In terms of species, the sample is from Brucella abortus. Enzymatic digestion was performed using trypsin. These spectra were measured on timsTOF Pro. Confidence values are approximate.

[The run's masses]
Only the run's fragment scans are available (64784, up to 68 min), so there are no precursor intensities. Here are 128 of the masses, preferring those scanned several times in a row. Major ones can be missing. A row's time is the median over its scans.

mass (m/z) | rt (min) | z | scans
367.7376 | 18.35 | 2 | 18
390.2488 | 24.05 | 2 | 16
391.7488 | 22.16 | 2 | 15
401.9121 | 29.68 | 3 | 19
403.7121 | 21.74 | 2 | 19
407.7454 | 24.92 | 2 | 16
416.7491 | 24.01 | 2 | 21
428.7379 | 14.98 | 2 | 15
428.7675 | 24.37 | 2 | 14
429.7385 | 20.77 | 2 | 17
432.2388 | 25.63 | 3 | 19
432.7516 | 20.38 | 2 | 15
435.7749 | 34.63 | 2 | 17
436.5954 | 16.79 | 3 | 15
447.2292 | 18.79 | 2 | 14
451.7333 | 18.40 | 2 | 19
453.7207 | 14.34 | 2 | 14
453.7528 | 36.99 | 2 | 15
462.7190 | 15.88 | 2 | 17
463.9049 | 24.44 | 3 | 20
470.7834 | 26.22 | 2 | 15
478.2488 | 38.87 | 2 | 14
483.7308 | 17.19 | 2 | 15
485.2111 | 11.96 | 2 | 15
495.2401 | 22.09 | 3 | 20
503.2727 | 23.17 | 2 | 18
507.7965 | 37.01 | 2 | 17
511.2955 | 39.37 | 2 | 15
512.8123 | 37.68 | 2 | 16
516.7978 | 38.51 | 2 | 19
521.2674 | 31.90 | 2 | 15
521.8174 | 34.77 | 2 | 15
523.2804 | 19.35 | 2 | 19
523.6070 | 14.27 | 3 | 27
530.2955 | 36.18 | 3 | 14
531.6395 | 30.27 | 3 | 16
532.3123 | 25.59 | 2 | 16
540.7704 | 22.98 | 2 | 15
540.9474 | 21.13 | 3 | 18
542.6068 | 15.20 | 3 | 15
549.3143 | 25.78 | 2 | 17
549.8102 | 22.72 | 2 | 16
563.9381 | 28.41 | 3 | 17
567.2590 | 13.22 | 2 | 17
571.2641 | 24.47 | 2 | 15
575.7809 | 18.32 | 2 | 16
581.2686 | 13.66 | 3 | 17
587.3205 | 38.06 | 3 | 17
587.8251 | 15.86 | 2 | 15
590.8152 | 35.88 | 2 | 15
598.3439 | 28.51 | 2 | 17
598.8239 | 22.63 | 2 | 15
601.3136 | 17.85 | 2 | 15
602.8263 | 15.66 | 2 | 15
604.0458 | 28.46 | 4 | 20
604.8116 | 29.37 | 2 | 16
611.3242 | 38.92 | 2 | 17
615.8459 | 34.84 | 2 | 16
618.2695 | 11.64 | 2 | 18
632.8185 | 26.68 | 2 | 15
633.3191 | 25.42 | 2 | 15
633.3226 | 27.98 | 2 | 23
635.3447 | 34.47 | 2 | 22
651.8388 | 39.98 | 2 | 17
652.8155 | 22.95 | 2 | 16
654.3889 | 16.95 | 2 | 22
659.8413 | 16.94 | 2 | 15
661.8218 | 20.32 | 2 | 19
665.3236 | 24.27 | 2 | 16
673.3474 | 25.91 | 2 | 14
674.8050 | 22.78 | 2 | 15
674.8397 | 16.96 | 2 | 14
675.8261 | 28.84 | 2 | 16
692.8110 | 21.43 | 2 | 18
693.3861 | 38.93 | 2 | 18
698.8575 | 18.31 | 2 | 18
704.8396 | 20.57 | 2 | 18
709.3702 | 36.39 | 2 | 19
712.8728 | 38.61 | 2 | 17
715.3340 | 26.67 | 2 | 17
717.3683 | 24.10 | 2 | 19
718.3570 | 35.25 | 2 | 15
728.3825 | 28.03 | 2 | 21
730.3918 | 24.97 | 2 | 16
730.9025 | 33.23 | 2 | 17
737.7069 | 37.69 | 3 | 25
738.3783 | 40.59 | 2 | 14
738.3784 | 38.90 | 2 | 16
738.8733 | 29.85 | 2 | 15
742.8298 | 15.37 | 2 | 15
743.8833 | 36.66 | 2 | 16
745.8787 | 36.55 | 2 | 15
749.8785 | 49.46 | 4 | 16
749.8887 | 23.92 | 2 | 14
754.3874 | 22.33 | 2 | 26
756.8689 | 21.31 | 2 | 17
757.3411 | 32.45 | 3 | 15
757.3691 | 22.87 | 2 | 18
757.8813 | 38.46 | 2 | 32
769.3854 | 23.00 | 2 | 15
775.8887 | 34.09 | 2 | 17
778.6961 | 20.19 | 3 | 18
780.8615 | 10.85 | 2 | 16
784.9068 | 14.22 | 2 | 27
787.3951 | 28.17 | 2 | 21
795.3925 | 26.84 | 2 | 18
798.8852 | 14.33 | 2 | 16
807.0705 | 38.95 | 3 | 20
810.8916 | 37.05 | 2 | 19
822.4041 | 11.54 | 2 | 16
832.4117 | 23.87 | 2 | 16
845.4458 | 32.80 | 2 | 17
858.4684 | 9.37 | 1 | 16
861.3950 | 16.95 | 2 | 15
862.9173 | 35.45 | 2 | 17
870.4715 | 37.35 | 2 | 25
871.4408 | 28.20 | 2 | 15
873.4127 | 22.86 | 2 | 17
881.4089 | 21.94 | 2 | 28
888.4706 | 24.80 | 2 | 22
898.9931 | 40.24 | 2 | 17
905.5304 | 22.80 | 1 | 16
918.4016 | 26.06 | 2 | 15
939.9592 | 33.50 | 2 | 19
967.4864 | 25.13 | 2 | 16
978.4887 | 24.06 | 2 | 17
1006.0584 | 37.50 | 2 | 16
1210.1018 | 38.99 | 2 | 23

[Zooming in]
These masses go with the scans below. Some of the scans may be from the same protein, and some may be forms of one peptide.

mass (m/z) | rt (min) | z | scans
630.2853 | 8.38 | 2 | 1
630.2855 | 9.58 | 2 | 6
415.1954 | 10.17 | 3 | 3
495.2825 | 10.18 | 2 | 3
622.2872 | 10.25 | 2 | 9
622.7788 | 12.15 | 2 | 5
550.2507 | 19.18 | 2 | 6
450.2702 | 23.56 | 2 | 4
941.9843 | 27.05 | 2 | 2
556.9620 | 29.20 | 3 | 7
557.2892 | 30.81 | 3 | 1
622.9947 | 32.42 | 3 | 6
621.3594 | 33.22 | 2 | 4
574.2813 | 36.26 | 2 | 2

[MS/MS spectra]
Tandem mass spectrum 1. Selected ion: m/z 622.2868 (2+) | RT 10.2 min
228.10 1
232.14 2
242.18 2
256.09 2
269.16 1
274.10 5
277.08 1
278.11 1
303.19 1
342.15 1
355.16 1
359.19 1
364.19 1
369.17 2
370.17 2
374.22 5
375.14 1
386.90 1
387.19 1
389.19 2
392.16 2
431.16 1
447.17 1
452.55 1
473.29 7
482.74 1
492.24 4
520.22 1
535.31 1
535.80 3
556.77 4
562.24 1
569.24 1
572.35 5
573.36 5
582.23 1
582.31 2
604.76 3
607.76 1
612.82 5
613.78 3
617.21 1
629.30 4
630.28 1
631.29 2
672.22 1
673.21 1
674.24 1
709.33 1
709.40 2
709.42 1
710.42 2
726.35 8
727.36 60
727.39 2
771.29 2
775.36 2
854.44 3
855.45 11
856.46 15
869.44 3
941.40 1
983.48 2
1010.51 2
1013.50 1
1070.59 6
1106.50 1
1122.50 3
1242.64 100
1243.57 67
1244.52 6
Call: MENC(cam)HVVAQR (very likely, 90%)
Peak assignments: 374.22 y3, 375.14 b3, 473.29 y4, 492.24 y8 2+, 556.77 y9 2+, 572.35 y5, 613.78 precursor-NH3 2+, 672.22 b5, 709.42 y6, 771.29 b6, 869.44 y7, 941.40 b8, 983.48 y8, 1243.57 precursor
Probably mixed in: GDTIKPGPQDGR (2+), giving 232.14 y2, 274.10 b3, 387.19 b4, 629.30 y6, 726.35 y7

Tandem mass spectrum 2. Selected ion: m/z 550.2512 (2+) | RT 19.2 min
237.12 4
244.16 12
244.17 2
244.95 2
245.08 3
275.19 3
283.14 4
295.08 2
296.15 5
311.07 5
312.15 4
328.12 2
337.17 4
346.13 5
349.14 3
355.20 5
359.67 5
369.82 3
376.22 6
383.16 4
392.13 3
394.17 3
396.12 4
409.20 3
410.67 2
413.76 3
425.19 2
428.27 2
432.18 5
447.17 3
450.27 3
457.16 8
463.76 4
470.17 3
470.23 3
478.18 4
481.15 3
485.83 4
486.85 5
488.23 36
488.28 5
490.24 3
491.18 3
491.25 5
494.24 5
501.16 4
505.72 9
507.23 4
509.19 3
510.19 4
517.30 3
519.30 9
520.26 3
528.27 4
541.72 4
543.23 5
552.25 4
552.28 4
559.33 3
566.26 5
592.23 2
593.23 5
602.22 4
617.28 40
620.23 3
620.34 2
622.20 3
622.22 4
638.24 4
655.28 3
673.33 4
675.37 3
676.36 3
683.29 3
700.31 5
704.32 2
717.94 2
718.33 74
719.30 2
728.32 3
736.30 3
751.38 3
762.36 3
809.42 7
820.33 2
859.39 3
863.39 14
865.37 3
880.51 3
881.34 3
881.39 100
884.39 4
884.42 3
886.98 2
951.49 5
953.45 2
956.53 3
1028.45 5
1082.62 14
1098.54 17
Call: AFYTEDEPK (near certain, 99%)
Peak assignments: 244.17 y2, 245.08 int ED, 328.12 int TED-H2O, 346.13 int TED, 355.20 y3-H2O, 359.67 y6 2+, 488.23 y4, 505.72 y8-H2O 2+, 509.19 int YTED, 617.28 y5, 700.31 y6-H2O, 718.33 y6, 863.39 y7-H2O, 881.39 y7, 1028.45 y8

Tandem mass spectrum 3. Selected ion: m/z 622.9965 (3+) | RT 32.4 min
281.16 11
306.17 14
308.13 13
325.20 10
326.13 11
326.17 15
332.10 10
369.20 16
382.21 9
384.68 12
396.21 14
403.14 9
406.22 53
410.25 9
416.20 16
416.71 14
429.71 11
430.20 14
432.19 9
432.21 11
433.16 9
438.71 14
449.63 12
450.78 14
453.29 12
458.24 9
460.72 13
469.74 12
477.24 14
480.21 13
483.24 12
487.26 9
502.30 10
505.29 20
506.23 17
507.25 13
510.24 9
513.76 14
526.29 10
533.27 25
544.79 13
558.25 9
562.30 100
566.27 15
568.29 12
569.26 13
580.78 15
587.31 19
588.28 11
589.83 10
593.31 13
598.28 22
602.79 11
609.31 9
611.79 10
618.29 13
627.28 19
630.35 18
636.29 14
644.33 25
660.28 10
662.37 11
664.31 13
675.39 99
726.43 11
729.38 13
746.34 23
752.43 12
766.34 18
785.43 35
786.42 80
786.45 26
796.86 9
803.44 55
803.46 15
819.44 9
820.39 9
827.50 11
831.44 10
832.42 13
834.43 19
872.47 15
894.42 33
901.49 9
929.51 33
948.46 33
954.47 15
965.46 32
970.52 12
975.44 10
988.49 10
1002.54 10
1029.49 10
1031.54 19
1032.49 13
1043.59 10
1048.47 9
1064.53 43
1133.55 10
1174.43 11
Call: TVEKN(deam)GYTAVQLGVGMAK (likely, 80%)
Peak assignments: 406.22 y4, 438.71 b8-H2O 2+, 483.24 b9 2+, 505.29 y5, 562.30 y6, 588.28 b11-NH3 2+, 644.33 b12-H2O 2+, 675.39 y7, 786.42 y8-NH3, 803.44 y8, 894.42 b8, 965.46 b9, 1064.53 b10

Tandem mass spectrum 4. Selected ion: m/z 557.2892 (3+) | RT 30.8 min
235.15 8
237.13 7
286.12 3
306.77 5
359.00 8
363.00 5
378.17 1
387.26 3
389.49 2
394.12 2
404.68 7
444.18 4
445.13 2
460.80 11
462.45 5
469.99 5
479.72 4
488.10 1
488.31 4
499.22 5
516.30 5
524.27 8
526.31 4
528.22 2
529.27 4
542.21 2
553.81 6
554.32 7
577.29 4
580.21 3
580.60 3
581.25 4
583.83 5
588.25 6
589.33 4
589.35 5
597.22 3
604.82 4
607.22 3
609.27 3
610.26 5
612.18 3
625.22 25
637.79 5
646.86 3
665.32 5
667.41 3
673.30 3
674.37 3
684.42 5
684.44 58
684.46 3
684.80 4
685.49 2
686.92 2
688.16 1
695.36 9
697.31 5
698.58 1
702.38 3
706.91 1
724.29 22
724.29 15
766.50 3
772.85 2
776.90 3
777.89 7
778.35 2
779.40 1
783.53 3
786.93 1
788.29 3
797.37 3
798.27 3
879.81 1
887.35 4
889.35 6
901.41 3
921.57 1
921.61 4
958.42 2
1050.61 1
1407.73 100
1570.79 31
Call: VYN(deam)DAGEHVPVTVLR (near certain, 98%)
Peak assignments: 235.15 a2, 237.13 int HV, 378.17 b3, 394.12 int YN(deam)D, 444.18 b8 2+, 488.31 y4, 516.30 y9-H2O 2+, 524.27 y14 3+, 553.81 y10 2+, 589.33 y11 2+, 646.86 y12 2+, 667.41 y6-NH3, 684.44 y6, 695.36 y13-H2O 2+, 776.90 y14-H2O 2+, 887.35 b8, 1407.73 y13, 1570.79 y14

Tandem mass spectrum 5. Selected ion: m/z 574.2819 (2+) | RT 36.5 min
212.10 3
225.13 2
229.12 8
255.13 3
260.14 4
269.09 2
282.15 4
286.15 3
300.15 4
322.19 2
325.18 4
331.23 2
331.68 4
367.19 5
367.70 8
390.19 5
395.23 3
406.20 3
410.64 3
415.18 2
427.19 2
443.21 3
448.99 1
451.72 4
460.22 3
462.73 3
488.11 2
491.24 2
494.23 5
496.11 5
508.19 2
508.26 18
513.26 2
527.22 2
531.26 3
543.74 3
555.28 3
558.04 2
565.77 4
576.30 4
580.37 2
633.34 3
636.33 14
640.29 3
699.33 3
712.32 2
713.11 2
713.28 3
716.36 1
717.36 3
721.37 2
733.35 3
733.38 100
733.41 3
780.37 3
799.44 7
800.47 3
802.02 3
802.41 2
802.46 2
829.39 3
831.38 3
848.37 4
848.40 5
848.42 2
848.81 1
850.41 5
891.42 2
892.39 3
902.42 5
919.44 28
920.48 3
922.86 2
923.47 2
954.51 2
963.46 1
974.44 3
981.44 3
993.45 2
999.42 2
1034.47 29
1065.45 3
Call: LDADPQWFR (near certain, 99%)
Peak assignments: 229.12 b2, 282.15 b3-H2O, 300.15 b3, 322.19 y2, 367.19 y5 2+, 415.18 b4, 451.72 y7-NH3 2+, 460.22 y7 2+, 491.24 y3-NH3, 508.26 y3, 527.22 int DPQW, 565.77 precursor-NH3 2+, 636.33 y4, 640.29 b6, 716.36 y5-NH3, 733.38 y5, 831.38 y6-NH3, 848.40 y6, 902.42 y7-NH3, 919.44 y7, 1034.47 y8

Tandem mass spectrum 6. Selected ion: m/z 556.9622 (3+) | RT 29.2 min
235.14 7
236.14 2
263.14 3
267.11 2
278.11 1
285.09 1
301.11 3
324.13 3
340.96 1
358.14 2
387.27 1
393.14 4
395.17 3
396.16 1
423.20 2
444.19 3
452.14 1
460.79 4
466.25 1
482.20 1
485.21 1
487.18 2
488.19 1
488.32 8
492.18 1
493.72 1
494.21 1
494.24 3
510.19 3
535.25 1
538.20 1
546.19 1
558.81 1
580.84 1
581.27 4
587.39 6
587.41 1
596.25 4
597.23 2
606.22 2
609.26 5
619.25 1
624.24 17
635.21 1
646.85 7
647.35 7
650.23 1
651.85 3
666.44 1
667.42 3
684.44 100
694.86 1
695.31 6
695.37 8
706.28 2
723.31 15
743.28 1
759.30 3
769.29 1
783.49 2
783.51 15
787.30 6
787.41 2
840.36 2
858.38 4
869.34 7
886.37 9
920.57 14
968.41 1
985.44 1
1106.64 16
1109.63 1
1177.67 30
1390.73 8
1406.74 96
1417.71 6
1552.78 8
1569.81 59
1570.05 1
Against scan 4, the neutral mass is about 0.98 Da lighter. Recurring here: scan 4's y4, y6 and y12 2+. Moved by the same mass: scan 4's b8 to 886.37, y13 to 1406.74, y14 to 1569.81.
Call: VYNDAGEHVPVTVLR (near certain, 99%)
Peak assignments: 235.14 a2, 263.14 b2, 267.11 int EH, 278.11 int YN, 301.11 int NDA, 324.13 int GEH, 358.14 int NDAG, 387.27 y3, 393.14 int YND, 395.17 int AGEH, 423.20 int GEHV, 460.79 y8 2+, 488.32 y4, 587.39 y5, 646.85 y12 2+, 647.35 y12 2+ iso1, 666.44 y6-H2O, 667.42 y6-NH3, 684.44 y6, 695.37 y13-NH3 2+, 783.51 y7, 858.38 a8, 869.34 b8-NH3, 886.37 b8, 920.57 y8, 968.41 b9-NH3, 985.44 b9, 1106.64 y10, 1177.67 y11, 1406.74 y13, 1552.78 y14-NH3, 1569.81 y14

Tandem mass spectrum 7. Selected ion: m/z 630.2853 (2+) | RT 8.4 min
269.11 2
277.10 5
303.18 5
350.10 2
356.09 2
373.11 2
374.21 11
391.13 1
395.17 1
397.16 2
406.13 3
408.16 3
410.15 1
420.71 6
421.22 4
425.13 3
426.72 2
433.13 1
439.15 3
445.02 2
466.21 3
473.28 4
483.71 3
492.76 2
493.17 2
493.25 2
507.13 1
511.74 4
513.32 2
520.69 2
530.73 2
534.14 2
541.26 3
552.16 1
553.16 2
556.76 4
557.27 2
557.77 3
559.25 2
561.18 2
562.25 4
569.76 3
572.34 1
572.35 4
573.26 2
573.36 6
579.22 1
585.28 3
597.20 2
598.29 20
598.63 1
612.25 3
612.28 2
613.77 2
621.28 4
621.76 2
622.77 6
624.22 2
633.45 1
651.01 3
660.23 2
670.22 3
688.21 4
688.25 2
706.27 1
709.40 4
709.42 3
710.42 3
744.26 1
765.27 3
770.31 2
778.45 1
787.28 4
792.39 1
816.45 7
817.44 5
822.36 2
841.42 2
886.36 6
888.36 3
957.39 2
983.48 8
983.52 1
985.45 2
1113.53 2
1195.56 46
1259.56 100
Compared with scan 1, the neutral mass is about 16.00 Da heavier. The peaks in common include that scan's y3, y4, y5, y6 and y8. Shifted by that mass: that scan's b3 to 391.13, b5 to 688.21, b6 to 787.28, b8 to 957.39.
Call: M(ox)ENC(cam)HVVAQR (near certain, 99%)
Peak assignments: 303.18 y2, 373.11 b3-H2O, 374.21 y3, 391.13 b3, 426.72 y7-NH3 2+, 473.28 y4, 534.14 b4-NH3, 572.35 y5, 598.29 precursor-CH4SO 2+, 621.28 precursor-H2O 2+, 621.76 precursor-NH3 2+, 624.22 b5-CH4SO, 670.22 b5-H2O, 688.21 b5, 709.42 y6, 787.28 b6, 822.36 b7-CH4SO, 886.36 b7, 957.39 b8, 983.48 y8, 1259.56 precursor

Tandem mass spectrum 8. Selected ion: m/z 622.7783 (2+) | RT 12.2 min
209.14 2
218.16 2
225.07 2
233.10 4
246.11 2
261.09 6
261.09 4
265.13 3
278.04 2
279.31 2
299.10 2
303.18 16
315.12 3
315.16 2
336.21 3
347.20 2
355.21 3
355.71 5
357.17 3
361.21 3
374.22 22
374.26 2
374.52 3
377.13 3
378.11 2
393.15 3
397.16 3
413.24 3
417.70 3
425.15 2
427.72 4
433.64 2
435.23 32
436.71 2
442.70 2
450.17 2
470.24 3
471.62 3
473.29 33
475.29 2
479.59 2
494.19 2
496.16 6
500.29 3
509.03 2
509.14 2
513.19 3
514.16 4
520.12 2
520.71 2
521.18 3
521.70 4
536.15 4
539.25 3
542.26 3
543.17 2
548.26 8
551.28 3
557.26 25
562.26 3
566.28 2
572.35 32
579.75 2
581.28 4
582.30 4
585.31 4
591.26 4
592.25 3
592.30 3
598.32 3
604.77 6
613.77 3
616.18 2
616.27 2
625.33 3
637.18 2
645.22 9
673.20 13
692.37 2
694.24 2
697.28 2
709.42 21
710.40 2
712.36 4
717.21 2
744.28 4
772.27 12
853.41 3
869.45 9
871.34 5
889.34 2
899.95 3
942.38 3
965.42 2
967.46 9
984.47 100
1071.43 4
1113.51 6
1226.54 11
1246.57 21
Compared with scan 1, this peptide measures about 0.98 Da heavier. Shared peaks include scan 1's y3, y4, y5, y6 and y7. Shifted by that mass, divided by the ion's charge: that scan's b5 to 673.20, b6 to 772.27, b8 to 942.38, y8 to 984.47, y9 2+ to 557.26.
Call: MEN(deam)C(cam)HVVAQR (near certain, 99%)
Peak assignments: 233.10 a2, 261.09 b2, 303.18 y2, 336.21 int HVV, 355.21 y6 2+, 374.22 y3, 397.16 int C(cam)HV, 435.23 y7 2+, 473.29 y4, 536.15 b4, 548.26 y9-H2O 2+, 557.26 y9 2+, 572.35 y5, 613.77 precursor-H2O 2+, 645.22 a5, 673.20 b5, 692.37 y6-NH3, 709.42 y6, 744.28 a6, 772.27 b6, 869.45 y7, 871.34 b7, 942.38 b8, 984.47 y8, 1113.51 y9

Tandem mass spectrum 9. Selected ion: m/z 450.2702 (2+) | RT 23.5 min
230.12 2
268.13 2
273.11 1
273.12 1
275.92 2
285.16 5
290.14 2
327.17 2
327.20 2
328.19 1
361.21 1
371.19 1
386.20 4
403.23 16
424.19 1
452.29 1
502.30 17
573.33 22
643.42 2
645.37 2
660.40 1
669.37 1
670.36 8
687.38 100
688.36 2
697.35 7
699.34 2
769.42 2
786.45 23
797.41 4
Call: LVNAVLDR (near certain, 99%)
Peak assignments: 273.12 y2-NH3, 285.16 int VNA, 290.14 y2, 327.20 b3, 328.19 int VLD, 386.20 y3-NH3, 403.23 y3, 502.30 y4, 573.33 y5, 669.37 y6-H2O, 670.36 y6-NH3, 687.38 y6, 769.42 y7-NH3, 786.45 y7

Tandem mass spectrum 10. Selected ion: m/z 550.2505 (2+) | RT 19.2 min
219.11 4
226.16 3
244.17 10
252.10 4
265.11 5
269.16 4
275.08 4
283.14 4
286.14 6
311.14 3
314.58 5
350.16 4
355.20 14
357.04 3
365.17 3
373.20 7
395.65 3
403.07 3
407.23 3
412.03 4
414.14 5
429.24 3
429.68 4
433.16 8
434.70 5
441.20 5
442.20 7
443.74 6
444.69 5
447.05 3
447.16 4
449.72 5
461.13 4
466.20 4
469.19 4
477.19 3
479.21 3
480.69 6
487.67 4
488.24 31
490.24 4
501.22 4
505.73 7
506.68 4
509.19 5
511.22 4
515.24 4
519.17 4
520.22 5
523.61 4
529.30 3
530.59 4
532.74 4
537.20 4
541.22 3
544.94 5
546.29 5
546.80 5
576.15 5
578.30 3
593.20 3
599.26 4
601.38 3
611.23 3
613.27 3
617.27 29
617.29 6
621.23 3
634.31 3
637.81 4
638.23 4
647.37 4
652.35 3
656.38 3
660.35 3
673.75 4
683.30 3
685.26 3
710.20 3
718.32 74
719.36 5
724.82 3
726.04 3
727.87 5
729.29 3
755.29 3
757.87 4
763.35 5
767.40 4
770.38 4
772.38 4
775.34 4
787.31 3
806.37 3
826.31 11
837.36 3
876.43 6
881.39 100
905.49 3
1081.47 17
The same precursor as scan 2 and at about the same time. Shared peaks include that scan's y2, y4, y5, y6 and y7.
Call: AFYTEDEPK (near certain, 99%)
Peak assignments: 219.11 b2, 226.16 y2-H2O, 244.17 y2, 283.14 int FY-CO, 311.14 int FY, 355.20 y3-H2O, 373.20 y3, 441.20 y7 2+, 488.24 y4, 505.73 y8-H2O 2+, 509.19 int YTED, 599.26 y5-H2O, 617.27 y5, 718.32 y6, 881.39 y7

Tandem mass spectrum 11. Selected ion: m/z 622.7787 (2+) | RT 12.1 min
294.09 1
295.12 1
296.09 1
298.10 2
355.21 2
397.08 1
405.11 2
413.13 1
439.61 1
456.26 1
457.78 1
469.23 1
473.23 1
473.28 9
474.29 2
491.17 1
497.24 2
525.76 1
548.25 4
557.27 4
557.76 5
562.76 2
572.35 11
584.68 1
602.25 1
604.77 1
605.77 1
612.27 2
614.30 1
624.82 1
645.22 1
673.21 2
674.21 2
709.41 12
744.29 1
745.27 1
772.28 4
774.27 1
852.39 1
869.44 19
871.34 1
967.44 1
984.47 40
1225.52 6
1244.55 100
The same precursor as scan 8 and at about the same time. The peaks in common include scan 8's b7, y4, y5, y6, y6 2+, y7, y8 and y9 2+.
Call: MEN(deam)C(cam)HVVAQR (near certain, 99%)
Peak assignments: 298.10 int C(cam)H, 355.21 y6 2+, 405.11 int EN(deam)C(cam), 413.13 int N(deam)C(cam)H, 456.26 y4-NH3, 473.28 y4, 548.25 y9-H2O 2+, 557.27 y9 2+, 572.35 y5, 673.21 b5, 709.41 y6, 772.28 b6, 869.44 y7, 871.34 b7, 967.44 y8-NH3, 984.47 y8, 1244.55 precursor

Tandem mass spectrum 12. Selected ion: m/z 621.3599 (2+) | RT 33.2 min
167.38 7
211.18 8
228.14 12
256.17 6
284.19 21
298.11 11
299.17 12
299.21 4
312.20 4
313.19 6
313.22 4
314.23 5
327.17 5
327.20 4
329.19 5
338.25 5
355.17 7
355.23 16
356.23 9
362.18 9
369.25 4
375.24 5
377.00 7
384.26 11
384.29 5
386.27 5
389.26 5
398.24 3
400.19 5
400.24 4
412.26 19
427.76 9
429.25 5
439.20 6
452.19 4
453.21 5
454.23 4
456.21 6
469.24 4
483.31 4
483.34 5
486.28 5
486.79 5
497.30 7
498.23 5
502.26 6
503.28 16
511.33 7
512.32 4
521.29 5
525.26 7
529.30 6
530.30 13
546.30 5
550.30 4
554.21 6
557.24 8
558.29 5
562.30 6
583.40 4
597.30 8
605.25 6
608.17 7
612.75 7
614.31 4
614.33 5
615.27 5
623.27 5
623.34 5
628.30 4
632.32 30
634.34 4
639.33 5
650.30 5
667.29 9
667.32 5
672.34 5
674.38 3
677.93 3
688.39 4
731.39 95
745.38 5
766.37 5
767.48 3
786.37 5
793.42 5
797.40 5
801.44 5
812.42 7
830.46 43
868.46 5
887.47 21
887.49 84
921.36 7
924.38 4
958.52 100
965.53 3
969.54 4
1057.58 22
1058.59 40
Call: AIVAGVVEDQLK (near certain, 99%)
Peak assignments: 228.14 int VAG, 256.17 int GVV, 284.19 b3, 327.20 int VAGV, 355.23 b4, 384.26 a5, 412.26 b5, 503.28 y4, 511.33 b6, 529.30 y10 2+, 614.31 y5-H2O, 632.32 y5, 731.39 y6, 830.46 y7, 887.49 y8, 958.52 y9, 1057.58 y10

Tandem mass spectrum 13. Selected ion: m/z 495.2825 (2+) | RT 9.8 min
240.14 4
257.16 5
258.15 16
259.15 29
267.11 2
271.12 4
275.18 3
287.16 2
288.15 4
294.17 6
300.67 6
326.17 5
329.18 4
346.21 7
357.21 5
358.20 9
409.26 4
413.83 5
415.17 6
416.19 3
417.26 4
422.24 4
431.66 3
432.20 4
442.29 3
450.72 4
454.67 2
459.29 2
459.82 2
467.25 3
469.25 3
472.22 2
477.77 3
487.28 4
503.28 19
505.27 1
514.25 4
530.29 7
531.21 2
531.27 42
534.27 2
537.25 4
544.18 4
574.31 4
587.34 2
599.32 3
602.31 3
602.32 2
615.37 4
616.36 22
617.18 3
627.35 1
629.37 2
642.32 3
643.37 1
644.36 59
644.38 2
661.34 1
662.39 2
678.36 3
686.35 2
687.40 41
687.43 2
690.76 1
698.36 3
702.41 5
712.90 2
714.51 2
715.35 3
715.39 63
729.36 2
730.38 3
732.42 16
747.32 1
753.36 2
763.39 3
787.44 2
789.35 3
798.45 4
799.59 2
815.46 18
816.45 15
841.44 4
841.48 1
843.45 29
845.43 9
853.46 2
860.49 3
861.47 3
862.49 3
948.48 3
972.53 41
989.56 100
Call: MRSGVIAQK (near certain, 99%)
Peak assignments: 257.16 y2-H2O, 258.15 y2-NH3, 288.15 b2, 329.18 y3-NH3, 346.21 y3, 358.20 b7 2+, 415.17 b4-NH3, 422.24 b8 2+, 432.20 b4, 459.29 y4, 503.28 a5, 514.25 b5-NH3, 531.27 b5, 616.36 a6, 644.36 b6, 687.40 a7, 698.36 b7-NH3, 702.41 y7, 715.39 b7, 815.46 a8, 841.48 y8-NH3, 843.45 b8

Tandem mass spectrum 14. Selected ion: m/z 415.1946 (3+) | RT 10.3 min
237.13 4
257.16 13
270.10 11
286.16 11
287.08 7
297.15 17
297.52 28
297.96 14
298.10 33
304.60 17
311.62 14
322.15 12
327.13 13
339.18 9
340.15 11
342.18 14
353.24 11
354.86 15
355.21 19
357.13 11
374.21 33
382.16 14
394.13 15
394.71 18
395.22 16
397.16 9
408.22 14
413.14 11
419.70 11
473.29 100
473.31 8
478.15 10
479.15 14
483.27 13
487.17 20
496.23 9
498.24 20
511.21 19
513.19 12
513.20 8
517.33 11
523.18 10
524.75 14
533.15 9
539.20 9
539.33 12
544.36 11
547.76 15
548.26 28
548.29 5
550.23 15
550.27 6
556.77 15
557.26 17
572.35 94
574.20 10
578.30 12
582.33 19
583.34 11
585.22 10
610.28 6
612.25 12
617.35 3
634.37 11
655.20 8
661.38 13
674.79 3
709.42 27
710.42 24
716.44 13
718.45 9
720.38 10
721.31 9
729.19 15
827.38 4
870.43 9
Same neutral mass as scan 1, in a different charge state and at about the same time. Recurring here: that scan's y3, y4, y5, y6 and y9 2+.
Call: MENC(cam)HVVAQR (near certain, 99%)
Peak assignments: 355.21 y6 2+, 357.13 b3-H2O, 374.21 y3, 397.16 int C(cam)HV, 473.29 y4, 547.76 y9-H2O 2+, 548.26 y9-NH3 2+, 556.77 y9 2+, 572.35 y5, 655.20 b5-NH3, 709.42 y6

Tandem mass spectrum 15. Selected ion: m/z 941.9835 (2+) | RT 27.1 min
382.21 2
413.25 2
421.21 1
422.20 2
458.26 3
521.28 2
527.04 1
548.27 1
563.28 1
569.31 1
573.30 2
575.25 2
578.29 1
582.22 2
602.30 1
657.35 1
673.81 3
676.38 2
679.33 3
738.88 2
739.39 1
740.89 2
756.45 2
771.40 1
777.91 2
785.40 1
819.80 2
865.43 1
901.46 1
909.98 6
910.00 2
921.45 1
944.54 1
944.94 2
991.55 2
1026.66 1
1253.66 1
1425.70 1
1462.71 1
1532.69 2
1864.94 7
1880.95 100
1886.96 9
Call: TVEKN(deam)GYTAVQLGVGM(ox)AK (likely, 65%)
Peak assignments: 422.20 y4, 458.26 b4, 521.28 y5, 573.30 b5, 578.29 y6, 901.46 y9-NH3, 909.98 precursor-CH4SO 2+, 1253.66 y12, 1425.70 y14

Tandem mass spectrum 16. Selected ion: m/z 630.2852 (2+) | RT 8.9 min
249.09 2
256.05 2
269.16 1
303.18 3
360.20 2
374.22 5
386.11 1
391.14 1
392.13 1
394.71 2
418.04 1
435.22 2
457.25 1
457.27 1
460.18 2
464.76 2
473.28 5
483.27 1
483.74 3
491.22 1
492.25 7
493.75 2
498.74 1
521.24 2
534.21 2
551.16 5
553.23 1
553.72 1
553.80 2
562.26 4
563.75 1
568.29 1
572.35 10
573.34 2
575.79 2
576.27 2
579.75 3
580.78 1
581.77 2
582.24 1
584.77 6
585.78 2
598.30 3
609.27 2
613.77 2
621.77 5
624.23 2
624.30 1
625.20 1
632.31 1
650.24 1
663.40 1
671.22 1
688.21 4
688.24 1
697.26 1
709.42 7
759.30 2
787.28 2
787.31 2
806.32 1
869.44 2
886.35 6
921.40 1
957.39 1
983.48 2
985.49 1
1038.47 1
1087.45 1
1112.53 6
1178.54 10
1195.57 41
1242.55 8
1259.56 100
Same precursor as scan 7. Shared peaks include that scan's b7, b8, y2, y3, y4, y5, y6 and y8.
Call: M(ox)ENC(cam)HVVAQR (near certain, 99%)
Peak assignments: 249.09 a2, 303.18 y2, 374.22 y3, 435.22 y7 2+, 473.28 y4, 483.74 y8-NH3 2+, 492.25 y8 2+, 534.21 b9-H2O 2+, 551.16 b4, 572.35 y5, 621.77 precursor-NH3 2+, 688.21 b5, 709.42 y6, 759.30 a6, 787.28 b6, 869.44 y7, 886.35 b7, 957.39 b8, 983.48 y8, 1112.53 y9, 1259.56 precursor

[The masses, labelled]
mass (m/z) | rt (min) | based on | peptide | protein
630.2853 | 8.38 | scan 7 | M(ox)ENC(cam)HVVAQR | rplC
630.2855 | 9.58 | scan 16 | M(ox)ENC(cam)HVVAQR | rplC
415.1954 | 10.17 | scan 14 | MENC(cam)HVVAQR | rplC
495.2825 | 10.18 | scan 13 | MRSGVIAQK | rplC
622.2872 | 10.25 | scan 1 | MENC(cam)HVVAQR | rplC
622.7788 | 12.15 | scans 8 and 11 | MEN(deam)C(cam)HVVAQR | rplC
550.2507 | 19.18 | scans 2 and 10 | AFYTEDEPK | nusB
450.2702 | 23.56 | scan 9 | LVNAVLDR | nusB
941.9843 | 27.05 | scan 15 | TVEKN(deam)GYTAVQLGVGM(ox)AK (uncertain) | rplC, if the peptide is right
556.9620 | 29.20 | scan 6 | VYNDAGEHVPVTVLR | rplC
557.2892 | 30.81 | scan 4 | VYN(deam)DAGEHVPVTVLR | rplC
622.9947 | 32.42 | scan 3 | TVEKN(deam)GYTAVQLGVGMAK (uncertain) | rplC, if the peptide is right
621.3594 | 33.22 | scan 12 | AIVAGVVEDQLK | nusB
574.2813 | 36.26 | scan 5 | LDADPQWFR | nusB

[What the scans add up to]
- Scans 1, 4, 6, 7, 8, 11, 13, 14 and 16: 3 peptides of Large ribosomal subunit protein uL3 (rplC, Q57CQ8). These scans cover residues 1-9 and 15-39 of its 237 residues. Scans 3 and 15 may belong here too.
- Scans 2, 5, 9, 10 and 12: 4 peptides of Transcription antitermination protein NusB (nusB, Q57DY0). These scans cover residues 63-83 and 137-153 of its 171 residues.